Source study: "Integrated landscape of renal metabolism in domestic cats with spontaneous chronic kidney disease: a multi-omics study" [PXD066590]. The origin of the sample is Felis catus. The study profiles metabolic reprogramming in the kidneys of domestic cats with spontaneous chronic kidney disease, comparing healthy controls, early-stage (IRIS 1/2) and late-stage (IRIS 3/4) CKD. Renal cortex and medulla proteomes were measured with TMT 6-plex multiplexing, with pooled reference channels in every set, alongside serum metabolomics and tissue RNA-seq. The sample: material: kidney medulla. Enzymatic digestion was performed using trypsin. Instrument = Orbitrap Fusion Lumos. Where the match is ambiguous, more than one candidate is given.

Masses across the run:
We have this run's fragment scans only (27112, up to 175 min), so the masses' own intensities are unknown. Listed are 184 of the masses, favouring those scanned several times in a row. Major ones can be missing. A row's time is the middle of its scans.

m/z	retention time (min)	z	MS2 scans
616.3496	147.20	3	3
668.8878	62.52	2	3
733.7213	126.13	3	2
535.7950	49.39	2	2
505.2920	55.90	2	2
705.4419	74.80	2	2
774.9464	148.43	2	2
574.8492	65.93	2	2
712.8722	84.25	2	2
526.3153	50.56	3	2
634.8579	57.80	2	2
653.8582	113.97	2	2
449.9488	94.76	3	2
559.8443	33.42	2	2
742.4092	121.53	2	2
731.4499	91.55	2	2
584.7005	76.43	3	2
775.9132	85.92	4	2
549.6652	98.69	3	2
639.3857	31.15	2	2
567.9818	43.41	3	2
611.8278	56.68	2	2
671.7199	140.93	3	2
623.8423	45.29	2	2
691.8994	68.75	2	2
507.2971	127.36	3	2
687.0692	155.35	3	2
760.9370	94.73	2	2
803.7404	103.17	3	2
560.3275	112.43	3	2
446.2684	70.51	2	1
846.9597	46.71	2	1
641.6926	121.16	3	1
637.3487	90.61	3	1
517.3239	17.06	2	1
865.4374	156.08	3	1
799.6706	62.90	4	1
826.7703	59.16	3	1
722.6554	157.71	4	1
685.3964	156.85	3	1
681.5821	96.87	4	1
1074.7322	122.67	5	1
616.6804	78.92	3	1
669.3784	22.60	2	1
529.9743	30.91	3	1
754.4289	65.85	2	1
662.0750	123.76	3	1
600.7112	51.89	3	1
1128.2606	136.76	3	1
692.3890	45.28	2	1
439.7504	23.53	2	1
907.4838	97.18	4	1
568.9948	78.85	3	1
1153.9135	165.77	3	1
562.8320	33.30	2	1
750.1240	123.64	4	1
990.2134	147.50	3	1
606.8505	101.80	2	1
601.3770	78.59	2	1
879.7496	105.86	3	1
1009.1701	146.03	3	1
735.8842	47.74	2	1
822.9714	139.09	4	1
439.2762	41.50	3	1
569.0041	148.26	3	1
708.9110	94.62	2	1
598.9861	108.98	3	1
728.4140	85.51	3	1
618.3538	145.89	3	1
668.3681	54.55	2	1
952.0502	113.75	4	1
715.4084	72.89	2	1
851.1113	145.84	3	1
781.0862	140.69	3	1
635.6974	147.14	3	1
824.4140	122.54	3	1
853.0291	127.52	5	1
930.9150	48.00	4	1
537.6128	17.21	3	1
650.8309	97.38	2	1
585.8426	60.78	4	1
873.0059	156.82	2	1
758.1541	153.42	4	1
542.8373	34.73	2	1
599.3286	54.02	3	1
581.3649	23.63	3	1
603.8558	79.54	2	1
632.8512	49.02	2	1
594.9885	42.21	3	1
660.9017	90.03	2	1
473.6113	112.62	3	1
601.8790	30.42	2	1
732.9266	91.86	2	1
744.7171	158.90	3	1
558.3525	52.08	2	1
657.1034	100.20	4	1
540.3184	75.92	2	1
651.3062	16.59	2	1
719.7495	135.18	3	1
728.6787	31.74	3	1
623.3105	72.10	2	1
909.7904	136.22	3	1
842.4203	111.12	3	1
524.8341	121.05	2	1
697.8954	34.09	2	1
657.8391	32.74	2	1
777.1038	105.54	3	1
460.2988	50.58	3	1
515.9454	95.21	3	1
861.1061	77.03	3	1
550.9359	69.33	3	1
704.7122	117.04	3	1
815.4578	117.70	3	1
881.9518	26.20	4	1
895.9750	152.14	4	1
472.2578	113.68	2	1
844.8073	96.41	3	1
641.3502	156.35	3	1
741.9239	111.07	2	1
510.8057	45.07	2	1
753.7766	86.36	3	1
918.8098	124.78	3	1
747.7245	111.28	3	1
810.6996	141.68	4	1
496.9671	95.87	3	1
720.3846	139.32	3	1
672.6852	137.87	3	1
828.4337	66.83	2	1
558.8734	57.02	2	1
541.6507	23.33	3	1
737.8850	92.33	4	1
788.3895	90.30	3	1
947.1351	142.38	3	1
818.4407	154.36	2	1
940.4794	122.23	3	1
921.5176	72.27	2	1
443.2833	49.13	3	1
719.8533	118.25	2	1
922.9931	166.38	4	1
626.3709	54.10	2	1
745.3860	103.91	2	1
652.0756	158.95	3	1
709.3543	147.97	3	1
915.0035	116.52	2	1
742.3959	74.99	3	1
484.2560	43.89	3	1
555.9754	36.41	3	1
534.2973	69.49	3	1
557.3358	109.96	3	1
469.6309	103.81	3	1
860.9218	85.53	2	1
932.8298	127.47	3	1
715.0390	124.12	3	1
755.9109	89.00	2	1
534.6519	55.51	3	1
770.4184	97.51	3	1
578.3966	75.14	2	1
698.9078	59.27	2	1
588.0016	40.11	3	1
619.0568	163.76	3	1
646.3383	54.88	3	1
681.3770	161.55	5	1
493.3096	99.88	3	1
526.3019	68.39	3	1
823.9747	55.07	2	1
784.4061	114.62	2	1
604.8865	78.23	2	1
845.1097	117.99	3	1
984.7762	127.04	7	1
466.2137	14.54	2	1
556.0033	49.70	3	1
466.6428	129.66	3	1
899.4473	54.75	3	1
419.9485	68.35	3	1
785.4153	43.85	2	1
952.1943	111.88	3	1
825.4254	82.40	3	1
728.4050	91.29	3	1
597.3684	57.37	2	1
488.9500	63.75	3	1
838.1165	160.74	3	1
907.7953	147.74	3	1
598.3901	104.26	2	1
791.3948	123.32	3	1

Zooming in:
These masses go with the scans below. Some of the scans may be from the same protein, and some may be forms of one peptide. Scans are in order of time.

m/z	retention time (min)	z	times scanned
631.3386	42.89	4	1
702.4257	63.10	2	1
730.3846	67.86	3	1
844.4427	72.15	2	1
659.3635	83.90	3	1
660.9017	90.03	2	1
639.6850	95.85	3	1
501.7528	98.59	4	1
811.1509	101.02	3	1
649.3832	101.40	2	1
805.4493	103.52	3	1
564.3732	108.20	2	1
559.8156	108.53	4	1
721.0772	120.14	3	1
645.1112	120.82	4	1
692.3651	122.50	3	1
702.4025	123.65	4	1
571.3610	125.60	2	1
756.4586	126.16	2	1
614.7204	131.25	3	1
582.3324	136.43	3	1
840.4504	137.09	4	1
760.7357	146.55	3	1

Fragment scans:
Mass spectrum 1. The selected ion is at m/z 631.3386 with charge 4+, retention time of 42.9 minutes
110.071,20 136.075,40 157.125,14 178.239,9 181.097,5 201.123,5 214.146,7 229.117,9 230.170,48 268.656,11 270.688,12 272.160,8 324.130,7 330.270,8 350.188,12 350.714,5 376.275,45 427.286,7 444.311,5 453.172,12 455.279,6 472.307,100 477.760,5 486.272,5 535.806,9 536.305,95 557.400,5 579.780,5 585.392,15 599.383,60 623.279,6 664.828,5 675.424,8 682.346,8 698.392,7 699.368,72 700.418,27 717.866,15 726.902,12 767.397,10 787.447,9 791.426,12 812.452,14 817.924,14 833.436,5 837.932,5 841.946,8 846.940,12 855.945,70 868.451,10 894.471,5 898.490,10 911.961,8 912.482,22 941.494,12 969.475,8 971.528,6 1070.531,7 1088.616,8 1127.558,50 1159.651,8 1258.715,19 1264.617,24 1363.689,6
Identified fragments:
| m/z | ion |
|---|---|
| 376.275 | y1+ |
| 536.305 | y2+ |
| 268.656 | y2++ |
| 699.368 | y3+ |
| 350.188 | y3++ |
| 812.452 | y4+ |
| 941.494 | y5+ |
| 1070.531 | y6+ |
| 1127.558 | y7+ |
| 1264.617 | y8+ |
| 1363.689 | y9+ |
| 682.346 | y9++ |
| 717.866 | y10++ |
| 767.397 | y11++ |
| 817.924 | y12++ |
| 868.451 | y13++ |
| 911.961 | y14++ |
| 969.475 | y15++ |
| 472.307 | b2+ |
| 585.392 | b3+ |
| 700.418 | b4+ |
| 350.714 | b4++ |
| 787.447 | b5+ |
| 1088.616 | b8+ |
| 1159.651 | b9+ |
| 1258.715 | b10+ |
| 698.392 | b11++ |
| 726.902 | b12++ |
| 791.426 | b13++ |
| 855.945 | b14++ |
| 912.482 | b15++ |
| 455.279 | b2-NH3+ |
| 971.528 | b7-H2O+ |
| 486.272 | b7-H2O++ |
| 535.806 | b8-H2O++ |
| 846.940 | b14-H2O++ |
| 330.270 | a1+ |
| 444.311 | a2+ |
| 557.400 | a3+ |
| 201.123 | int TV |
| 229.117 | int LD |
| 272.160 | int TVA |
| 324.130 | int HGE |
| 453.172 | int HGEE |
| 110.071 | imm(H) |
| 136.075 | imm(Y) |
| 230.170 | whole tag |
Ranking: {"K(+229.16)NLDSTTVAVHGEEIYC(+57.02)K(+229.16)": "80%", "(+229.16)-KNLDSTTVAVHGEEIYC(+57.02)K(+229.16)": "15%"}
These differ only in where the modification sits.

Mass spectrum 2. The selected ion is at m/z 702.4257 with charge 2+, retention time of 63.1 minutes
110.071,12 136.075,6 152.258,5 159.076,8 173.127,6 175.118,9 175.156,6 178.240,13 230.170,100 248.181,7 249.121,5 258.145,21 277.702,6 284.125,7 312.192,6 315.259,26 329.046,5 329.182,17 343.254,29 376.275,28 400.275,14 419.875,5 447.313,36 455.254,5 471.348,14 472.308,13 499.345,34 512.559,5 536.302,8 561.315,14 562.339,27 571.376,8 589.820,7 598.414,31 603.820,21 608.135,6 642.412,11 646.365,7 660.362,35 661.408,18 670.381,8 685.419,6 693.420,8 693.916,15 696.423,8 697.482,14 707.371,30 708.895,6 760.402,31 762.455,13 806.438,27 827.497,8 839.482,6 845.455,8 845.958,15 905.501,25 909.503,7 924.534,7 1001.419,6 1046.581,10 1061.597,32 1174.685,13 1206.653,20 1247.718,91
Identified fragments:
| m/z | ion |
|---|---|
| 376.275 | y1+ |
| 536.302 | y2+ |
| 707.371 | y4+ |
| 806.438 | y5+ |
| 905.501 | y6+ |
| 1061.597 | y8+ |
| 343.254 | b1+ |
| 400.275 | b2+ |
| 499.345 | b3+ |
| 598.414 | b4+ |
| 697.482 | b5+ |
| 315.259 | a1+ |
| 471.348 | a3+ |
| 693.420 | precursor-H2O++ |
| 693.916 | precursor-NH3++ |
| 230.170 | whole tag |
Ranking: {"(+229.16)-IGVVVGNC(+57.02)K(+229.16)": "99%"}

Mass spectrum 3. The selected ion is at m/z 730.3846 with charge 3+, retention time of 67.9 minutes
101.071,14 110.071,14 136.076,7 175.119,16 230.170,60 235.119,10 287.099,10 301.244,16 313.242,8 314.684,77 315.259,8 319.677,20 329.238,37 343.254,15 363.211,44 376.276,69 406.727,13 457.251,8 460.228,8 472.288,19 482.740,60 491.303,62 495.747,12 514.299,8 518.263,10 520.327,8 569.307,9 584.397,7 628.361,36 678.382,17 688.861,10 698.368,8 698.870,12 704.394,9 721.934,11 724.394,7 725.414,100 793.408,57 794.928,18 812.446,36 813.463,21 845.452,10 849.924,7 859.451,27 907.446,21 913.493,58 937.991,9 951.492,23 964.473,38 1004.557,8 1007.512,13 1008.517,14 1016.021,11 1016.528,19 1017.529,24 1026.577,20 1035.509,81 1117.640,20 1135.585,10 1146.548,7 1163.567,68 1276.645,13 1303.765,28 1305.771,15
Identified fragments:
| m/z | ion |
|---|---|
| 376.276 | y1+ |
| 491.303 | y2+ |
| 628.361 | y3+ |
| 314.684 | y3++ |
| 725.414 | y4+ |
| 363.211 | y4++ |
| 812.446 | y5+ |
| 406.727 | y5++ |
| 913.493 | y6+ |
| 457.251 | y6++ |
| 1026.577 | y7+ |
| 698.870 | y11++ |
| 329.238 | b1+ |
| 678.382 | b3+ |
| 793.408 | b4+ |
| 907.446 | b5+ |
| 964.473 | b6+ |
| 1035.509 | b7+ |
| 1163.567 | b8+ |
| 1276.645 | b9+ |
| 849.924 | b13++ |
| 569.307 | y8-NH3++ |
| 1146.548 | b8-NH3+ |
| 301.244 | a1+ |
| 1007.512 | a7+ |
| 235.119 | int PH |
| 287.099 | int DNG |
| 101.071 | imm(Q) |
| 110.071 | imm(H) |
| 136.076 | imm(Y) |
| 230.170 | whole tag |
| 1008.517 | a7+ 13C |
Ranking: {"(+229.16)-VYWDNGAQITSPHDK(+229.16)": "99%"}

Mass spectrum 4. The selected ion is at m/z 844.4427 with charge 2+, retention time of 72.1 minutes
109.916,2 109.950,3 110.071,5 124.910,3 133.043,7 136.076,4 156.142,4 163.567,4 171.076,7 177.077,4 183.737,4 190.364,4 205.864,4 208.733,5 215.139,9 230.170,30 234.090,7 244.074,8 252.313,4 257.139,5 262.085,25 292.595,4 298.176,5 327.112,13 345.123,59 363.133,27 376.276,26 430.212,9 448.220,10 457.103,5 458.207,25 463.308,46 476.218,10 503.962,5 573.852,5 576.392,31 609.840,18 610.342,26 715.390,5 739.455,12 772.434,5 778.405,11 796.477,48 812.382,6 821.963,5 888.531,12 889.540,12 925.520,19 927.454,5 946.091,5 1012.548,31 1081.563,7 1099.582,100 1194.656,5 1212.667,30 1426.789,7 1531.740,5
Identified fragments:
| m/z | ion |
|---|---|
| 376.276 | y1+ |
| 463.308 | y2+ |
| 576.392 | y3+ |
| 739.455 | y4+ |
| 796.477 | y5+ |
| 925.520 | y6+ |
| 1012.548 | y7+ |
| 1099.582 | y8+ |
| 1212.667 | y9+ |
| 1426.789 | y11+ |
| 262.085 | b2+ |
| 363.133 | b3+ |
| 476.218 | b4+ |
| 1081.563 | y8-H2O+ |
| 1194.656 | y9-H2O+ |
| 244.074 | b2-H2O+ |
| 345.123 | b3-H2O+ |
| 458.207 | b4-H2O+ |
| 133.043 | a1+ |
| 234.090 | a2+ |
| 448.220 | a4+ |
| 215.139 | int TL |
| 136.076 | imm(Y) |
| 230.170 | whole tag |
Ranking: {"C(+57.02)TTLISSEGYISK(+229.16)": "99%"}

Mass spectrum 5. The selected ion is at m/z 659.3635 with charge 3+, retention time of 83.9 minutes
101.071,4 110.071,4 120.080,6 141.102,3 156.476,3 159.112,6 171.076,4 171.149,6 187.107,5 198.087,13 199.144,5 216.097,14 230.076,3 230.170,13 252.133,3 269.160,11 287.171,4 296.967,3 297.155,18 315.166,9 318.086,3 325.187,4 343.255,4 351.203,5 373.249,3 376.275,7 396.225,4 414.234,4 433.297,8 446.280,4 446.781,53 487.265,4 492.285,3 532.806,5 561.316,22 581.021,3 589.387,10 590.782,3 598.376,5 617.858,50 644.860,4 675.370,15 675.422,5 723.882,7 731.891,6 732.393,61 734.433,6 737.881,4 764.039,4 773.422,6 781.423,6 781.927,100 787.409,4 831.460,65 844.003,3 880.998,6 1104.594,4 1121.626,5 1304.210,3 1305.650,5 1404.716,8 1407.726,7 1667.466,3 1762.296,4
Identified fragments:
| m/z | ion |
|---|---|
| 376.275 | y1+ |
| 433.297 | y2+ |
| 589.387 | y4+ |
| 373.249 | y5++ |
| 446.781 | y6++ |
| 532.806 | y8++ |
| 1121.626 | y9+ |
| 561.316 | y9++ |
| 617.858 | y10++ |
| 675.370 | y11++ |
| 732.393 | y12++ |
| 781.927 | y13++ |
| 831.460 | y14++ |
| 880.998 | y15++ |
| 216.097 | b3+ |
| 315.166 | b4+ |
| 414.234 | b5+ |
| 1104.594 | y9-NH3+ |
| 723.882 | y12-NH3++ |
| 198.087 | b3-H2O+ |
| 297.155 | b4-H2O+ |
| 396.225 | b5-H2O+ |
| 101.071 | a2+ |
| 287.171 | a4+ |
| 159.112 | int SV-CO |
| 171.149 | int VV-CO |
| 187.107 | int SV |
| 199.144 | int VV |
| 230.076 | int ND |
| 120.080 | imm(F) |
| 230.170 | whole tag |
Ranking: {"GASVVVNDLGGDFRGVGK(+229.16)": "99%"}

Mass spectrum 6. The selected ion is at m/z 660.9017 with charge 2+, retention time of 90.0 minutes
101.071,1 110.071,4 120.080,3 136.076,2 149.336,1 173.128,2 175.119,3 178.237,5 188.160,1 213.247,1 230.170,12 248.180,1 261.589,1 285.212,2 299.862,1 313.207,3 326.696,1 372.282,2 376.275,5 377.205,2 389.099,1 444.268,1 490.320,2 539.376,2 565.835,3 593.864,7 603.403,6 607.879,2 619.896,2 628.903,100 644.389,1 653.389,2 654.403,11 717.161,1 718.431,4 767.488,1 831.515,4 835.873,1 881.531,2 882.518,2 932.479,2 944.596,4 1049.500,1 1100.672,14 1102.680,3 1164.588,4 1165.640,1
Identified fragments:
| m/z | ion |
|---|---|
| 376.275 | y1+ |
| 490.320 | y2+ |
| 603.403 | y3+ |
| 718.431 | y4+ |
| 831.515 | y5+ |
| 944.596 | y6+ |
| 377.205 | b1+ |
| 539.376 | b3-CH4SO+ |
| 654.403 | b4-CH4SO+ |
| 767.488 | b5-CH4SO+ |
| 881.531 | b6-CH4SO+ |
| 628.903 | precursor-CH4SO++ |
| 230.170 | whole tag |
Ranking: {"(+229.16)-M(+15.99)LLDLNK(+229.16)": "90%"}

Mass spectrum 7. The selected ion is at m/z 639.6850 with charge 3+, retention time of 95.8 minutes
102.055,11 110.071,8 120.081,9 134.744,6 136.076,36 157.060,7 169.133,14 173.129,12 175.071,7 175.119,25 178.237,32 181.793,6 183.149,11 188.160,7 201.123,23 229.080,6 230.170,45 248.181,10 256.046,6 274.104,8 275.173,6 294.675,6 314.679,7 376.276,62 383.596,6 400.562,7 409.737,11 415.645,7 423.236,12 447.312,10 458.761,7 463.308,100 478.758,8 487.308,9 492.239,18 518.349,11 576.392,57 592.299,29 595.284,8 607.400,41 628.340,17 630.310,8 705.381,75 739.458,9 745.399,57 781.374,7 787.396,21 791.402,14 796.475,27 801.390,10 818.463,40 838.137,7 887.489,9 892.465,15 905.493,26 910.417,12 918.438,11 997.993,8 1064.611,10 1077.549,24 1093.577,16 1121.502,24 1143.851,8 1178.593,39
Relative to scan 4, this peptide measures about 229.16 Da heavier. The peaks in common include that scan's y1+, y2+, y3+, y4+ and y5+. Moved by the same mass: scan 4's b3+ to 592.299, b4+ to 705.381.
Identified fragments:
| m/z | ion |
|---|---|
| 376.276 | y1+ |
| 463.308 | y2+ |
| 576.392 | y3+ |
| 739.458 | y4+ |
| 796.475 | y5+ |
| 592.299 | b3+ |
| 705.381 | b4+ |
| 818.463 | b5+ |
| 905.493 | b6+ |
| 1178.593 | b9+ |
| 887.489 | b6-H2O+ |
| 157.060 | int SS-H2O |
| 173.129 | int IS-CO |
| 175.071 | int SS |
| 201.123 | int IS |
| 274.104 | int SEG |
| 102.055 | imm(E) |
| 136.076 | imm(Y) |
| 230.170 | whole tag |
Ranking: {"(+229.16)-C(+57.02)TTLISSEGYISK(+229.16)": "99%"}

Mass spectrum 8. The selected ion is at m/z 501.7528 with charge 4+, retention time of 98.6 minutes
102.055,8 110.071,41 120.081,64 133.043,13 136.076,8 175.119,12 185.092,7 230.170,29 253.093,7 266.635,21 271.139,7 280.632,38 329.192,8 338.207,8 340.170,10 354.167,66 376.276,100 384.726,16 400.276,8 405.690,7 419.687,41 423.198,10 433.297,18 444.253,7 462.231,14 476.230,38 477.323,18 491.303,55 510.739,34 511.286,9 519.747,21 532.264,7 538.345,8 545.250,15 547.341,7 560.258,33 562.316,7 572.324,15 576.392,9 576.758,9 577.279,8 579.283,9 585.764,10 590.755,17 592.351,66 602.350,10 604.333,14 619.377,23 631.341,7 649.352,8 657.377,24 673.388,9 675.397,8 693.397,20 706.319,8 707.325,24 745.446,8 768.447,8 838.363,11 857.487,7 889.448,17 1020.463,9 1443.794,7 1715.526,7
Identified fragments:
| m/z | ion |
|---|---|
| 376.276 | y1+ |
| 491.303 | y2+ |
| 592.351 | y3+ |
| 693.397 | y4+ |
| 253.093 | b2+ |
| 423.198 | b4+ |
| 560.258 | b5+ |
| 280.632 | b5++ |
| 707.325 | b6+ |
| 354.167 | b6++ |
| 838.363 | b7+ |
| 419.687 | b7++ |
| 476.230 | b8++ |
| 519.747 | b9++ |
| 1020.463 | b9-H2O+ |
| 510.739 | b9-H2O++ |
| 590.755 | b10-H2O++ |
| 532.264 | a5+ |
| 110.071 | imm(H) |
| 120.081 | imm(F) |
| 133.043 | imm(C(cam)) |
| 230.170 | whole tag |
Ranking: {"HDLGHFMLSC(+57.02)LTTDK(+229.16)": "99%"}

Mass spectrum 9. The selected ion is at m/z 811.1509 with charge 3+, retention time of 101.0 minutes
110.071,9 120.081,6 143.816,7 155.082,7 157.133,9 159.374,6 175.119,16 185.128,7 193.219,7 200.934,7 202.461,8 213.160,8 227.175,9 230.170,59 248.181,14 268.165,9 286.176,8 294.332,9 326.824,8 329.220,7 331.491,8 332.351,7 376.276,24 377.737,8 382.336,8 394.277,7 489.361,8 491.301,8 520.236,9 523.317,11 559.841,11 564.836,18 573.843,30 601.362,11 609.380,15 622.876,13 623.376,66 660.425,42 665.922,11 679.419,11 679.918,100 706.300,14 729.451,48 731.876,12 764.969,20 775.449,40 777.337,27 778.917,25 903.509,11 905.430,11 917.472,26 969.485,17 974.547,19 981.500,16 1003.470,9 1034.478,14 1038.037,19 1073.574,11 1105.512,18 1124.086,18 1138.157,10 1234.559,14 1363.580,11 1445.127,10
Identified fragments:
| m/z | ion |
|---|---|
| 376.276 | y1+ |
| 489.361 | y2+ |
| 660.425 | y4+ |
| 775.449 | y5+ |
| 903.509 | y6+ |
| 974.547 | y7+ |
| 523.317 | b5++ |
| 573.843 | b6++ |
| 623.376 | b7++ |
| 679.918 | b8++ |
| 729.451 | b9++ |
| 764.969 | b10++ |
| 564.836 | b6-H2O++ |
| 213.160 | int VL |
| 230.170 | whole tag |
Ranking: {"(+229.16)-DLK(+229.16)ETTVLVAQN(+0.98)GNIK(+229.16)": "99%"}

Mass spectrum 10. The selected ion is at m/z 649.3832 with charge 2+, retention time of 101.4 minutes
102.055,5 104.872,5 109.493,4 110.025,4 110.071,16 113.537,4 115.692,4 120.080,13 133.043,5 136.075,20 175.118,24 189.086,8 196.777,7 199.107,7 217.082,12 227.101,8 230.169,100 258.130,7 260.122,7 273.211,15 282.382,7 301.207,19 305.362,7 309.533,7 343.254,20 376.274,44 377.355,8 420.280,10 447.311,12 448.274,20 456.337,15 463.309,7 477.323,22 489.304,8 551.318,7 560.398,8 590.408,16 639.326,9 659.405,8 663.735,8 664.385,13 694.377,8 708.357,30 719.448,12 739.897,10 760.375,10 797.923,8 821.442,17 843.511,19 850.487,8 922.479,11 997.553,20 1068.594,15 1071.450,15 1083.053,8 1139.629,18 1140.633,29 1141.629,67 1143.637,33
Identified fragments:
| m/z | ion |
|---|---|
| 376.274 | y1+ |
| 477.323 | y2+ |
| 590.408 | y3+ |
| 719.448 | y4+ |
| 850.487 | y5+ |
| 997.553 | y6+ |
| 301.207 | b1+ |
| 448.274 | b2+ |
| 708.357 | b4+ |
| 821.442 | b5+ |
| 922.479 | b6+ |
| 273.211 | a1+ |
| 420.280 | a2+ |
| 551.318 | a3+ |
| 102.055 | imm(E) |
| 120.080 | imm(F) |
| 230.169 | whole tag |
Ranking: {"(+229.16)-AFMELTK(+229.16)": "99%"}

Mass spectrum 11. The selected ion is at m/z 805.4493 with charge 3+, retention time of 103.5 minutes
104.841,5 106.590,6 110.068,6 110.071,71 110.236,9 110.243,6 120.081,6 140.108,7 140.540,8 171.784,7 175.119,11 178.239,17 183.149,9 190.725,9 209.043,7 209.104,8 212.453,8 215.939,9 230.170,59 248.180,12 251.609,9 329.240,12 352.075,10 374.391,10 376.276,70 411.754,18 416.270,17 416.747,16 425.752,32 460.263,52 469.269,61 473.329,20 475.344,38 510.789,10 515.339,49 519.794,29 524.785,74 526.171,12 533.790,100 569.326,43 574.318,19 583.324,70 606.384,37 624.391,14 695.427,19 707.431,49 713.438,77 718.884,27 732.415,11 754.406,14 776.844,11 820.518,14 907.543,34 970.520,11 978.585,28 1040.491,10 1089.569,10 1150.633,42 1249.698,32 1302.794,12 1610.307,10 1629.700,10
Identified fragments:
| m/z | ion |
|---|---|
| 376.276 | y1+ |
| 475.344 | y2+ |
| 606.384 | y3+ |
| 707.431 | y4+ |
| 820.518 | y5+ |
| 907.543 | y6+ |
| 978.585 | y7+ |
| 1150.633 | y9+ |
| 1249.698 | y10+ |
| 329.240 | b1+ |
| 416.270 | b2+ |
| 515.339 | b3+ |
| 713.438 | b5+ |
| 425.752 | b6++ |
| 469.269 | b7++ |
| 533.790 | b8++ |
| 583.324 | b9++ |
| 718.884 | b12++ |
| 754.406 | b13++ |
| 695.427 | b5-H2O+ |
| 416.747 | b6-H2O++ |
| 460.263 | b7-H2O++ |
| 524.785 | b8-H2O++ |
| 574.318 | b9-H2O++ |
| 110.071 | imm(H) |
| 230.170 | whole tag |
Ranking: {"(+229.16)-VSVPTHSEVVGDASLTMVK(+229.16)": "99%"}

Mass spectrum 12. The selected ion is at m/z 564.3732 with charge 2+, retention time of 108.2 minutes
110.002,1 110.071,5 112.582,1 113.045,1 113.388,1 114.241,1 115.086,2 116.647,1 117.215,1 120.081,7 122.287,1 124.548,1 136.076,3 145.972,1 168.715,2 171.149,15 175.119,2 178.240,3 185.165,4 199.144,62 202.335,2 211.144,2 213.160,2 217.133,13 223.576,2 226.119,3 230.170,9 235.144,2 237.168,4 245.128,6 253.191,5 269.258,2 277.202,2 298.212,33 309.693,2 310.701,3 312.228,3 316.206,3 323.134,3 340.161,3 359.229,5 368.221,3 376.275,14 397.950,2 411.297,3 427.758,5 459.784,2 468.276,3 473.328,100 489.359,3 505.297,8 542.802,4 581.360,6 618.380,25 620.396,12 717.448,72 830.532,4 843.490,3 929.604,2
Identified fragments:
| m/z | ion |
|---|---|
| 376.275 | y1+ |
| 473.328 | y2+ |
| 620.396 | y3+ |
| 717.448 | y4+ |
| 359.229 | y4++ |
| 830.532 | y5+ |
| 929.604 | y6+ |
| 199.144 | b2+ |
| 298.212 | b3+ |
| 411.297 | b4+ |
| 171.149 | a2+ |
| 185.165 | int VL-CO |
| 211.144 | int LP |
| 213.160 | int VL |
| 217.133 | int PF-CO |
| 245.128 | int PF |
| 312.228 | int VVL |
| 120.081 | imm(F) |
| 230.170 | whole tag |
Ranking: {"VVVLPFPK(+229.16)": "99%"}

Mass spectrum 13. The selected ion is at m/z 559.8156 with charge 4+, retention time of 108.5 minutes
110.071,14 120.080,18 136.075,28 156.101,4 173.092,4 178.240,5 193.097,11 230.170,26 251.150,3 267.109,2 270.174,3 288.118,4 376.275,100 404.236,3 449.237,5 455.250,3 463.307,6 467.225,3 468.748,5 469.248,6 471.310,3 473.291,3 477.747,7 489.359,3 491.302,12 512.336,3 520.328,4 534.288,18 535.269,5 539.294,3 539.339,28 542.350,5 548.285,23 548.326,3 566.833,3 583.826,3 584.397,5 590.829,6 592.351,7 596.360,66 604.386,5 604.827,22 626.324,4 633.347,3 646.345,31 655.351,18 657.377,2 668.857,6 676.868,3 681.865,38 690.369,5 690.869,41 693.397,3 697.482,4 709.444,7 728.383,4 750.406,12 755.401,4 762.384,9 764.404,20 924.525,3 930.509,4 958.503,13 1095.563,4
Identified fragments:
| m/z | ion |
|---|---|
| 376.275 | y1+ |
| 539.339 | y2+ |
| 270.174 | y2++ |
| 596.360 | y3+ |
| 709.444 | y4+ |
| 762.384 | b5+ |
| 958.503 | b7+ |
| 1095.563 | b8+ |
| 548.285 | b8++ |
| 604.827 | b9++ |
| 655.351 | b10++ |
| 690.869 | b11++ |
| 764.404 | b12++ |
| 646.345 | b10-H2O++ |
| 681.865 | b11-H2O++ |
| 755.401 | b12-H2O++ |
| 930.509 | a7+ |
| 173.092 | int TA |
| 251.150 | int HL |
| 542.350 | int SK(+229.16)P |
| 110.071 | imm(H) |
| 120.080 | imm(F) |
| 136.075 | imm(Y) |
| 230.170 | whole tag |
Ranking: {"DDSSK(+229.16)PVHLTAFLGYK(+229.16)": "99%"}

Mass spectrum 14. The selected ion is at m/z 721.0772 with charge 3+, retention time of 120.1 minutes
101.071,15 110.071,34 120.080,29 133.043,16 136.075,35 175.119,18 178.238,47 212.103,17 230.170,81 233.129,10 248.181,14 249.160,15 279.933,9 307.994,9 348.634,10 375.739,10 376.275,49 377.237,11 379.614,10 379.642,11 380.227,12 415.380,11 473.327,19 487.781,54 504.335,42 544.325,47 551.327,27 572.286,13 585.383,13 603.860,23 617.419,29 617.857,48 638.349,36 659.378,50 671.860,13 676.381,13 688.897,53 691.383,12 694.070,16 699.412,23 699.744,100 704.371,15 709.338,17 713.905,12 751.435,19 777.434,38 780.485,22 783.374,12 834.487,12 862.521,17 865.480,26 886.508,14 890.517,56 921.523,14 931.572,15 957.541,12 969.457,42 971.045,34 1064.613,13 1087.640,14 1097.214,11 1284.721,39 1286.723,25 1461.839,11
Identified fragments:
| m/z | ion |
|---|---|
| 376.275 | y1+ |
| 504.335 | y2+ |
| 617.419 | y3+ |
| 780.485 | y4+ |
| 487.781 | b4++ |
| 1087.640 | b5+ |
| 544.325 | b5++ |
| 617.857 | b6++ |
| 691.383 | b7++ |
| 957.541 | b4-NH3+ |
| 699.744 | precursor-CH4SO+++ |
| 101.071 | imm(Q) |
| 120.080 | imm(F) |
| 136.075 | imm(Y) |
| 230.170 | whole tag |
Ranking: {"(+229.16)-K(+229.16)EEELFM(+15.99)YLQK(+229.16)": "99%"}

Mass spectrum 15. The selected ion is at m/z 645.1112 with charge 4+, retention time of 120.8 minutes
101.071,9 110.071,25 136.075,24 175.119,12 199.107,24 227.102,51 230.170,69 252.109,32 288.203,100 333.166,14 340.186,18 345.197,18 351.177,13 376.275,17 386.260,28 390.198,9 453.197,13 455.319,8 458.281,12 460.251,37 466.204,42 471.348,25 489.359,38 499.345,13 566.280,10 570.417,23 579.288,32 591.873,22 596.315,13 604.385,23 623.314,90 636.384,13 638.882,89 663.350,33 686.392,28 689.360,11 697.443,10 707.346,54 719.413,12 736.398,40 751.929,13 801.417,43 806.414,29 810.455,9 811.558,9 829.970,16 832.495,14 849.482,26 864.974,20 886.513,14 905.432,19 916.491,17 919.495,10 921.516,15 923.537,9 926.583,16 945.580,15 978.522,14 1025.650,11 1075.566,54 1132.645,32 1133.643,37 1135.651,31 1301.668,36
Identified fragments:
| m/z | ion |
|---|---|
| 175.119 | y1+ |
| 288.203 | y2+ |
| 460.251 | y4+ |
| 623.314 | y5+ |
| 736.398 | y6+ |
| 849.482 | y7+ |
| 978.522 | y8+ |
| 1301.668 | y11+ |
| 829.970 | y12++ |
| 886.513 | y13++ |
| 252.109 | b2+ |
| 351.177 | b3+ |
| 466.204 | b4+ |
| 579.288 | b5+ |
| 707.346 | b6+ |
| 806.414 | b7+ |
| 919.495 | b8+ |
| 638.882 | b9++ |
| 751.929 | b11++ |
| 864.974 | b13++ |
| 921.516 | b14++ |
| 333.166 | b3-H2O+ |
| 199.107 | int PE-CO |
| 227.102 | int PE |
| 340.186 | int PEL |
| 453.197 | int PEPE |
| 455.319 | int K(+229.16)P |
| 471.348 | int LK(+229.16) |
| 566.280 | int PEPEL |
| 570.417 | int VLK(+229.16) |
| 697.443 | int LK(+229.16)PE |
| 101.071 | imm(Q) |
| 110.071 | imm(H) |
| 136.075 | imm(Y) |
| 230.170 | whole tag |
Ranking: {"HNVDLQVLK(+229.16)PEPELLYGDLR": "99%"}

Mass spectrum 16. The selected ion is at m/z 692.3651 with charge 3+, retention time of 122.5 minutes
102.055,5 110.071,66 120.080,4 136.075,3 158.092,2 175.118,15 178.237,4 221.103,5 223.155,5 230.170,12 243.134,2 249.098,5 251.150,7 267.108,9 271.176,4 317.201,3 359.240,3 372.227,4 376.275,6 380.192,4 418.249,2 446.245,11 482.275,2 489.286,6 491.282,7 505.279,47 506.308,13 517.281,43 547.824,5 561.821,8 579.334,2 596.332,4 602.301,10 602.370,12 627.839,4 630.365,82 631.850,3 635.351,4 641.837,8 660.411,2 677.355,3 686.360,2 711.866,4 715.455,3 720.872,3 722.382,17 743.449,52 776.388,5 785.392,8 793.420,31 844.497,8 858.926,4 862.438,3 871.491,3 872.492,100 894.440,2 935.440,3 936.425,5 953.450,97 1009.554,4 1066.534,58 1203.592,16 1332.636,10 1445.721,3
Identified fragments:
| m/z | ion |
|---|---|
| 175.118 | y1+ |
| 359.240 | y3+ |
| 506.308 | y4+ |
| 635.351 | y5+ |
| 722.382 | y6+ |
| 793.420 | y7+ |
| 953.450 | y8+ |
| 1066.534 | y9+ |
| 1203.592 | y10+ |
| 602.301 | y10++ |
| 1332.636 | y11+ |
| 1445.721 | y12+ |
| 317.201 | b1+ |
| 446.245 | b2+ |
| 517.281 | b3+ |
| 630.365 | b4+ |
| 743.449 | b5+ |
| 872.492 | b6+ |
| 1009.554 | b7+ |
| 505.279 | b7++ |
| 561.821 | b8++ |
| 641.837 | b9++ |
| 677.355 | b10++ |
| 720.872 | b11++ |
| 785.392 | b12++ |
| 858.926 | b13++ |
| 894.440 | b14++ |
| 158.092 | y1-NH3+ |
| 271.176 | y2-NH3+ |
| 776.388 | y7-NH3+ |
| 935.440 | y8-H2O+ |
| 936.425 | y8-NH3+ |
| 711.866 | b11-H2O++ |
| 418.249 | a2+ |
| 489.286 | a3+ |
| 602.370 | a4+ |
| 715.455 | a5+ |
| 844.497 | a6+ |
| 686.360 | precursor-H2O+++ |
| 223.155 | int HL-CO |
| 243.134 | int IE |
| 249.098 | int EH-H2O |
| 251.150 | int HL |
| 267.108 | int EH |
| 380.192 | int IEH |
| 102.055 | imm(E) |
| 110.071 | imm(H) |
| 120.080 | imm(F) |
| 230.170 | whole tag |
Ranking: {"(+229.16)-SEAIIEHLC(+57.02)ASEFALR": "99%"}

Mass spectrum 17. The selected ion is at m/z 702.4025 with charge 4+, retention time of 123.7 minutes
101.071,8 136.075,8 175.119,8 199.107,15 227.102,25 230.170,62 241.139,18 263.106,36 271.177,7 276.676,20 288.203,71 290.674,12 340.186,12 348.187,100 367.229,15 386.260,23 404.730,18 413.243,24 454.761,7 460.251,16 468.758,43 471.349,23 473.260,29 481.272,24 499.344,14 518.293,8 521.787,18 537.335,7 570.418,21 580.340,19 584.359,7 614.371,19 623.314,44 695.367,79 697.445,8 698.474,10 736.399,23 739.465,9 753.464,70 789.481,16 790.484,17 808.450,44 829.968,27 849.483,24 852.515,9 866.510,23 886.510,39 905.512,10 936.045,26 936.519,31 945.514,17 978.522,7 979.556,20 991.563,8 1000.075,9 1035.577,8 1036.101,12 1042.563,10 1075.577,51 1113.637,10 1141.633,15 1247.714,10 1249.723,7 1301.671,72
Compared with scan 15, the neutral mass is about 229.17 Da heavier. Shared peaks include that scan's y4+, y5+, y6+, y7+, y8+, y11+, y12++ and y13++. Moved by the same mass: scan 15's b2+ to 481.272, b3+ to 580.340, b4+ to 695.367, b5+ to 808.450, b7+ to 1035.577.
Identified fragments:
| m/z | ion |
|---|---|
| 175.119 | y1+ |
| 288.203 | y2+ |
| 460.251 | y4+ |
| 623.314 | y5+ |
| 736.399 | y6+ |
| 849.483 | y7+ |
| 978.522 | y8+ |
| 1075.577 | y9+ |
| 1301.671 | y11+ |
| 829.968 | y12++ |
| 886.510 | y13++ |
| 936.045 | y14++ |
| 1000.075 | y15++ |
| 367.229 | b1+ |
| 481.272 | b2+ |
| 241.139 | b2++ |
| 580.340 | b3+ |
| 290.674 | b3++ |
| 695.367 | b4+ |
| 348.187 | b4++ |
| 808.450 | b5+ |
| 404.730 | b5++ |
| 468.758 | b6++ |
| 1035.577 | b7+ |
| 518.293 | b7++ |
| 753.464 | b9++ |
| 866.510 | b11++ |
| 979.556 | b13++ |
| 1036.101 | b14++ |
| 271.177 | y2-NH3+ |
| 991.563 | y15-NH3++ |
| 199.107 | int PE-CO |
| 227.102 | int PE |
| 340.186 | int PEL |
| 471.349 | int LK(+229.16) |
| 570.418 | int VLK(+229.16) |
| 584.359 | int K(+229.16)PE |
| 697.445 | int LK(+229.16)PE |
| 698.474 | int QVLK(+229.16) |
| 101.071 | imm(Q) |
| 136.075 | imm(Y) |
| 230.170 | whole tag |
Ranking: {"(+229.16)-HNVDLQVLK(+229.16)PEPELLYGDLR": "99%"}

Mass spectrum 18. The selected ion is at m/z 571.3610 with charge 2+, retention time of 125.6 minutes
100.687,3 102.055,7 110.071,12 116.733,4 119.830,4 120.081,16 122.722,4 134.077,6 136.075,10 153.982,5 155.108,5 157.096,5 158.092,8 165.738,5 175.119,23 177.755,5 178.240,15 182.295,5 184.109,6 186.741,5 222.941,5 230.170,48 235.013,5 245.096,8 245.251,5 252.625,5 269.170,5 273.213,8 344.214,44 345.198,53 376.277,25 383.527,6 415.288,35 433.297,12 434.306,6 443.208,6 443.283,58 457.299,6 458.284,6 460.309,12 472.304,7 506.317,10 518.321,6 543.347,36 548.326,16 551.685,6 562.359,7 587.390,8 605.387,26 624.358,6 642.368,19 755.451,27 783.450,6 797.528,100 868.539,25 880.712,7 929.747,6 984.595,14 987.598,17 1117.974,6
Identified fragments:
| m/z | ion |
|---|---|
| 175.119 | y1+ |
| 587.390 | y5+ |
| 797.528 | y7+ |
| 345.198 | b1+ |
| 642.368 | b4+ |
| 755.451 | b5+ |
| 868.539 | b6+ |
| 158.092 | y1-NH3+ |
| 624.358 | b4-H2O+ |
| 562.359 | precursor-H2O++ |
| 230.170 | whole tag |
Ranking: {"(+229.16)-DPLSILVR": "99%"}

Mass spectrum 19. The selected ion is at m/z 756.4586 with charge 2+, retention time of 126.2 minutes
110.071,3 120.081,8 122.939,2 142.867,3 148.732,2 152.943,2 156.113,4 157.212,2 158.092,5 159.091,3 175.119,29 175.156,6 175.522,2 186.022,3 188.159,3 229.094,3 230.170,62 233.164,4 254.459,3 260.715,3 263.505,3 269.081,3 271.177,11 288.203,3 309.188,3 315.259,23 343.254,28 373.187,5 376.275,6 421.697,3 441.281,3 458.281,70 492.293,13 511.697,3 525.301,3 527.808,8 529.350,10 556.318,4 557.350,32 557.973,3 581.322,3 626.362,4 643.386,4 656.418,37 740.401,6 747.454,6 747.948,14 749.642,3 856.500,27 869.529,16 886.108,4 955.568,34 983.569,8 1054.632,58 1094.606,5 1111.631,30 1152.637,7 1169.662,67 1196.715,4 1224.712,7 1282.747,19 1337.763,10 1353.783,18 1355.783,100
Identified fragments:
| m/z | ion |
|---|---|
| 175.119 | y1+ |
| 288.203 | y2+ |
| 529.350 | y5+ |
| 643.386 | y6+ |
| 856.500 | y8+ |
| 955.568 | y9+ |
| 1054.632 | y10+ |
| 1169.662 | y11+ |
| 343.254 | b1+ |
| 458.281 | b2+ |
| 557.350 | b3+ |
| 656.418 | b4+ |
| 869.529 | b6+ |
| 983.569 | b7+ |
| 1111.631 | b9+ |
| 1224.712 | b10+ |
| 158.092 | y1-NH3+ |
| 271.177 | y2-NH3+ |
| 441.281 | y4-NH3+ |
| 626.362 | y6-NH3+ |
| 740.401 | y7-NH3+ |
| 1152.637 | y11-NH3+ |
| 1094.606 | b9-NH3+ |
| 315.259 | a1+ |
| 1196.715 | a10+ |
| 747.454 | precursor-H2O++ |
| 747.948 | precursor-NH3++ |
| 229.094 | int NN |
| 230.170 | whole tag |
Ranking: {"(+229.16)-IDVVVNNAGILR": "99%"}

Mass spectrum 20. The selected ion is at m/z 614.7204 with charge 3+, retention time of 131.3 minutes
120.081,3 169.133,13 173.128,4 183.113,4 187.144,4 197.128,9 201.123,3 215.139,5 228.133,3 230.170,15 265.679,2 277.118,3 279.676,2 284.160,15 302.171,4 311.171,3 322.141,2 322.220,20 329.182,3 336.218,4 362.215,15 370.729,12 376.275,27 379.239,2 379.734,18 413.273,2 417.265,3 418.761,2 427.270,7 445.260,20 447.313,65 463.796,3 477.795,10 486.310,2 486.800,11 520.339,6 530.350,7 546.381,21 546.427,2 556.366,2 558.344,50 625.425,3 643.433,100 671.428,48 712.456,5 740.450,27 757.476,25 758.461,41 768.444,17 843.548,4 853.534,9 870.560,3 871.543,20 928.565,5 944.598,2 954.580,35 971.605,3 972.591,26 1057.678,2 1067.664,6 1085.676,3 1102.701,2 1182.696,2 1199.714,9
Identified fragments:
| m/z | ion |
|---|---|
| 376.275 | y1+ |
| 447.313 | y2+ |
| 546.381 | y3+ |
| 643.433 | y4+ |
| 322.220 | y4++ |
| 757.476 | y5+ |
| 379.239 | y5++ |
| 870.560 | y6+ |
| 971.605 | y7+ |
| 486.310 | y7++ |
| 445.260 | b2+ |
| 558.344 | b3+ |
| 671.428 | b4+ |
| 758.461 | b5+ |
| 871.543 | b6+ |
| 972.591 | b7+ |
| 1085.676 | b8+ |
| 1199.714 | b9+ |
| 625.425 | y4-H2O+ |
| 370.729 | y5-NH3++ |
| 427.270 | y6-NH3++ |
| 477.795 | y7-NH3++ |
| 740.450 | b5-H2O+ |
| 853.534 | b6-H2O+ |
| 954.580 | b7-H2O+ |
| 1067.664 | b8-H2O+ |
| 1182.696 | b9-NH3+ |
| 417.265 | a2+ |
| 530.350 | a3+ |
| 843.548 | a6+ |
| 944.598 | a7+ |
| 1057.678 | a8+ |
| 169.133 | int PV-CO |
| 173.128 | int IS-CO |
| 183.113 | int IS-H2O |
| 187.144 | int LT-CO |
| 197.128 | int PV |
| 201.123 | int IS |
| 215.139 | int LT |
| 228.133 | int LN |
| 284.160 | int SLT-H2O |
| 302.171 | int SLT |
| 311.171 | int NPV |
| 329.182 | int TLN |
| 230.170 | whole tag |
Ranking: {"(+229.16)-SQIISLTLNPVAK(+229.16)": "99%"}

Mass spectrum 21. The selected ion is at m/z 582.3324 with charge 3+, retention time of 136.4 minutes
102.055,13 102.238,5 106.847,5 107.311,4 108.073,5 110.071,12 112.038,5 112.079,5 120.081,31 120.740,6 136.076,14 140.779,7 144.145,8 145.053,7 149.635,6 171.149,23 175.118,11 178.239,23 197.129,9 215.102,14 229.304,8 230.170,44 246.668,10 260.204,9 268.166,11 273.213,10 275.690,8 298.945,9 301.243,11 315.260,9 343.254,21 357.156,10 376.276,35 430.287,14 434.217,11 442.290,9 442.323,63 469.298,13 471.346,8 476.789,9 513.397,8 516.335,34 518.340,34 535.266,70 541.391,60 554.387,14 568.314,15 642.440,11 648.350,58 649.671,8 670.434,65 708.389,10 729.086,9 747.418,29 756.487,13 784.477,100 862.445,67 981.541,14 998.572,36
Identified fragments:
| m/z | ion |
|---|---|
| 175.118 | y1+ |
| 434.217 | y3+ |
| 535.266 | y4+ |
| 648.350 | y5+ |
| 747.418 | y6+ |
| 862.445 | y7+ |
| 343.254 | b1+ |
| 442.323 | b2+ |
| 541.391 | b3+ |
| 670.434 | b4+ |
| 784.477 | b5+ |
| 998.572 | b7+ |
| 981.541 | b7-NH3+ |
| 315.260 | a1+ |
| 513.397 | a3+ |
| 642.440 | a4+ |
| 756.487 | a5+ |
| 215.102 | int VD |
| 102.055 | imm(E) |
| 230.170 | whole tag |
Ranking: {"(+229.16)-LVVENVDVLTQMR": "99%"}

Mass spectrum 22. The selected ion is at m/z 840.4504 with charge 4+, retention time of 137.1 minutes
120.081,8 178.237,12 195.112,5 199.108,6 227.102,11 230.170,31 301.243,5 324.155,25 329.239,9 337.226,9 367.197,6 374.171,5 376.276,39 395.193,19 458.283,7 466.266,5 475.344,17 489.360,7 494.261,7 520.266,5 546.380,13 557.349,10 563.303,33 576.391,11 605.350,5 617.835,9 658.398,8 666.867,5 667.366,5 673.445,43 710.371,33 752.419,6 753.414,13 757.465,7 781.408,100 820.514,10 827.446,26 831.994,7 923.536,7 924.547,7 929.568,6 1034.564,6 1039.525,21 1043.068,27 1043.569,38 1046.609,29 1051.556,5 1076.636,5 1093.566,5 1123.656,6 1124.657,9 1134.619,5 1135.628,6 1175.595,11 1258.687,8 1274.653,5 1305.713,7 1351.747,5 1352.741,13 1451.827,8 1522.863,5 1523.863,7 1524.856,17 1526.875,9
Identified fragments:
| m/z | ion |
|---|---|
| 376.276 | y1+ |
| 475.344 | y2+ |
| 576.391 | y3+ |
| 673.445 | y4+ |
| 337.226 | y4++ |
| 820.514 | y5+ |
| 1046.609 | y7+ |
| 1258.687 | y9+ |
| 1043.068 | y14++ |
| 752.419 | y16+++ |
| 563.303 | b3+ |
| 710.371 | b4+ |
| 781.408 | b5+ |
| 1175.595 | b9+ |
| 1274.653 | b10+ |
| 753.414 | a5+ |
| 195.112 | int PP |
| 199.108 | int PT |
| 227.102 | int PE |
| 324.155 | int PPE |
| 374.171 | int PEF |
| 395.193 | int APPE |
| 494.261 | int PPEAV |
| 827.446 | int PEQK(+229.16)D |
| 120.081 | imm(F) |
| 230.170 | whole tag |
| 1043.569 | y14++ 13C |
Ranking: {"(+229.16)-AFDFAPPEAVPEQK(+229.16)DPDPEFPTVK(+229.16)": "99%"}

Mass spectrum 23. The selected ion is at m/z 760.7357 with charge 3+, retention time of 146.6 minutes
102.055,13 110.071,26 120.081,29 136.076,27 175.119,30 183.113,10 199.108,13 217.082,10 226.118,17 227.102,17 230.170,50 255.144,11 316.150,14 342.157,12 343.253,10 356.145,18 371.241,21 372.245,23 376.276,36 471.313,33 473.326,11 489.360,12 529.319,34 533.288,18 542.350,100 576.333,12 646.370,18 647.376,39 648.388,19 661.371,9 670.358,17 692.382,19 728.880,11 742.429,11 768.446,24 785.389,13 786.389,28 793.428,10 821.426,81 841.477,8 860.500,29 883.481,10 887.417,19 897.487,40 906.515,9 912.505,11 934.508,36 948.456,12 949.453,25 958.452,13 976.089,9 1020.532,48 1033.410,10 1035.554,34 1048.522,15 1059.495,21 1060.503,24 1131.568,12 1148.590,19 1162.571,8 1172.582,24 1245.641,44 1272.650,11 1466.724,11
Identified fragments:
| m/z | ion |
|---|---|
| 175.119 | y1+ |
| 533.288 | y4+ |
| 646.370 | y5+ |
| 860.500 | y7+ |
| 1020.532 | y8+ |
| 1148.590 | y9+ |
| 1245.641 | y10+ |
| 343.253 | b1+ |
| 529.319 | b3+ |
| 692.382 | b4+ |
| 821.426 | b5+ |
| 934.508 | b6+ |
| 1035.554 | b7+ |
| 742.429 | y6-NH3+ |
| 1131.568 | y9-NH3+ |
| 793.428 | a5+ |
| 906.515 | a6+ |
| 102.055 | imm(E) |
| 136.076 | imm(Y) |
| 230.170 | whole tag |
Ranking: {"(+229.16)-LGEYELTPQC(+57.02)TLIMNLR": "99%"}
Likely also present: (+229.16)-AAVAPEEVSEVIFGHVLTAGC(+57.02)GQNPVR, charge 4, m/z 759.90; its peaks: y3+ 371.241, b2+ 372.245, b3+ 471.313, b4+ 542.350, y6+ 670.358, b6+ 768.446, y8+ 887.417, b7+ 897.487, y9+ 958.452, y10+ 1059.495, y11+ 1172.582

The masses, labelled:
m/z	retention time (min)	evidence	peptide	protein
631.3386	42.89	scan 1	K(+229.16)NLDSTTVAVHGEEIYC(+57.02)K(+229.16) (site uncertain)	CSRP1
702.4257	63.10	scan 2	(+229.16)-IGVVVGNC(+57.02)K(+229.16)	EHHADH
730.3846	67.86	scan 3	(+229.16)-VYWDNGAQITSPHDK(+229.16)	PGM2
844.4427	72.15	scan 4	C(+57.02)TTLISSEGYISK(+229.16)	PIGR
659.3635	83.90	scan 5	GASVVVNDLGGDFRGVGK(+229.16)	HSD17B4
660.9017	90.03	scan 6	(+229.16)-M(+15.99)LLDLNK(+229.16)	HADHB
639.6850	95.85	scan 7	(+229.16)-C(+57.02)TTLISSEGYISK(+229.16)	PIGR
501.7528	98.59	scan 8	HDLGHFMLSC(+57.02)LTTDK(+229.16)	BLVRB
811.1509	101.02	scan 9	(+229.16)-DLK(+229.16)ETTVLVAQN(+0.98)GNIK(+229.16)	VCAN
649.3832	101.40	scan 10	(+229.16)-AFMELTK(+229.16)	PGM3
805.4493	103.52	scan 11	(+229.16)-VSVPTHSEVVGDASLTMVK(+229.16)	VCAN
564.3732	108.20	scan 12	VVVLPFPK(+229.16)	FETUB
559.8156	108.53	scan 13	DDSSK(+229.16)PVHLTAFLGYK(+229.16)	RPL3
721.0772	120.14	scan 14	(+229.16)-K(+229.16)EEELFM(+15.99)YLQK(+229.16)	EHHADH
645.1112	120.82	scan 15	HNVDLQVLK(+229.16)PEPELLYGDLR	PIGR
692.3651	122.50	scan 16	(+229.16)-SEAIIEHLC(+57.02)ASEFALR	SFRP1
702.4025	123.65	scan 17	(+229.16)-HNVDLQVLK(+229.16)PEPELLYGDLR	PIGR
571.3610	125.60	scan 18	(+229.16)-DPLSILVR	ISG15
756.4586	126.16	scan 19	(+229.16)-IDVVVNNAGILR	HSD17B4
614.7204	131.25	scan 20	(+229.16)-SQIISLTLNPVAK(+229.16)	PIGR
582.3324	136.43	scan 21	(+229.16)-LVVENVDVLTQMR	NCKAP1
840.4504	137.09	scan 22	(+229.16)-AFDFAPPEAVPEQK(+229.16)DPDPEFPTVK(+229.16)	PGM2
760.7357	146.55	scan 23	(+229.16)-LGEYELTPQC(+57.02)TLIMNLR	ISG15

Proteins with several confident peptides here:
- Scans 2 and 14: 2 peptides of Peroxisomal bifunctional enzyme (EHHADH, A0ABI8A615). These scans cover residues 334-344 and 552-560 of its 806 residues.
- Scans 3 and 22: 2 peptides of Phosphoglucomutase 2 (PGM2, A0ABI7YVM4). These scans cover residues 176-190 and 269-292 of its 612 residues.
- Scans 4, 7, 15, 17 and 20: 3 peptides of Polymeric immunoglobulin receptor (PIGR, A0ABI7W8F2). These scans cover residues 64-76, 231-250 and 523-535 of its 760 residues.
- Scans 5 and 19: 2 peptides of Ketoreductase domain-containing protein (HSD17B4, A0ABI7YJ45). These scans cover residues 33-50 and 93-104 of its 712 residues.
- Scans 9 and 11: 2 peptides of Versican core protein (VCAN, A0ABI7Z9G7). These scans cover residues 78-93 and 102-120 of its 3425 residues.
- Scans 18 and 23: 2 peptides of Ubiquitin-like protein ISG15 (ISG15, B3IX46). These scans cover residues 80-87 and 137-153 of its 157 residues.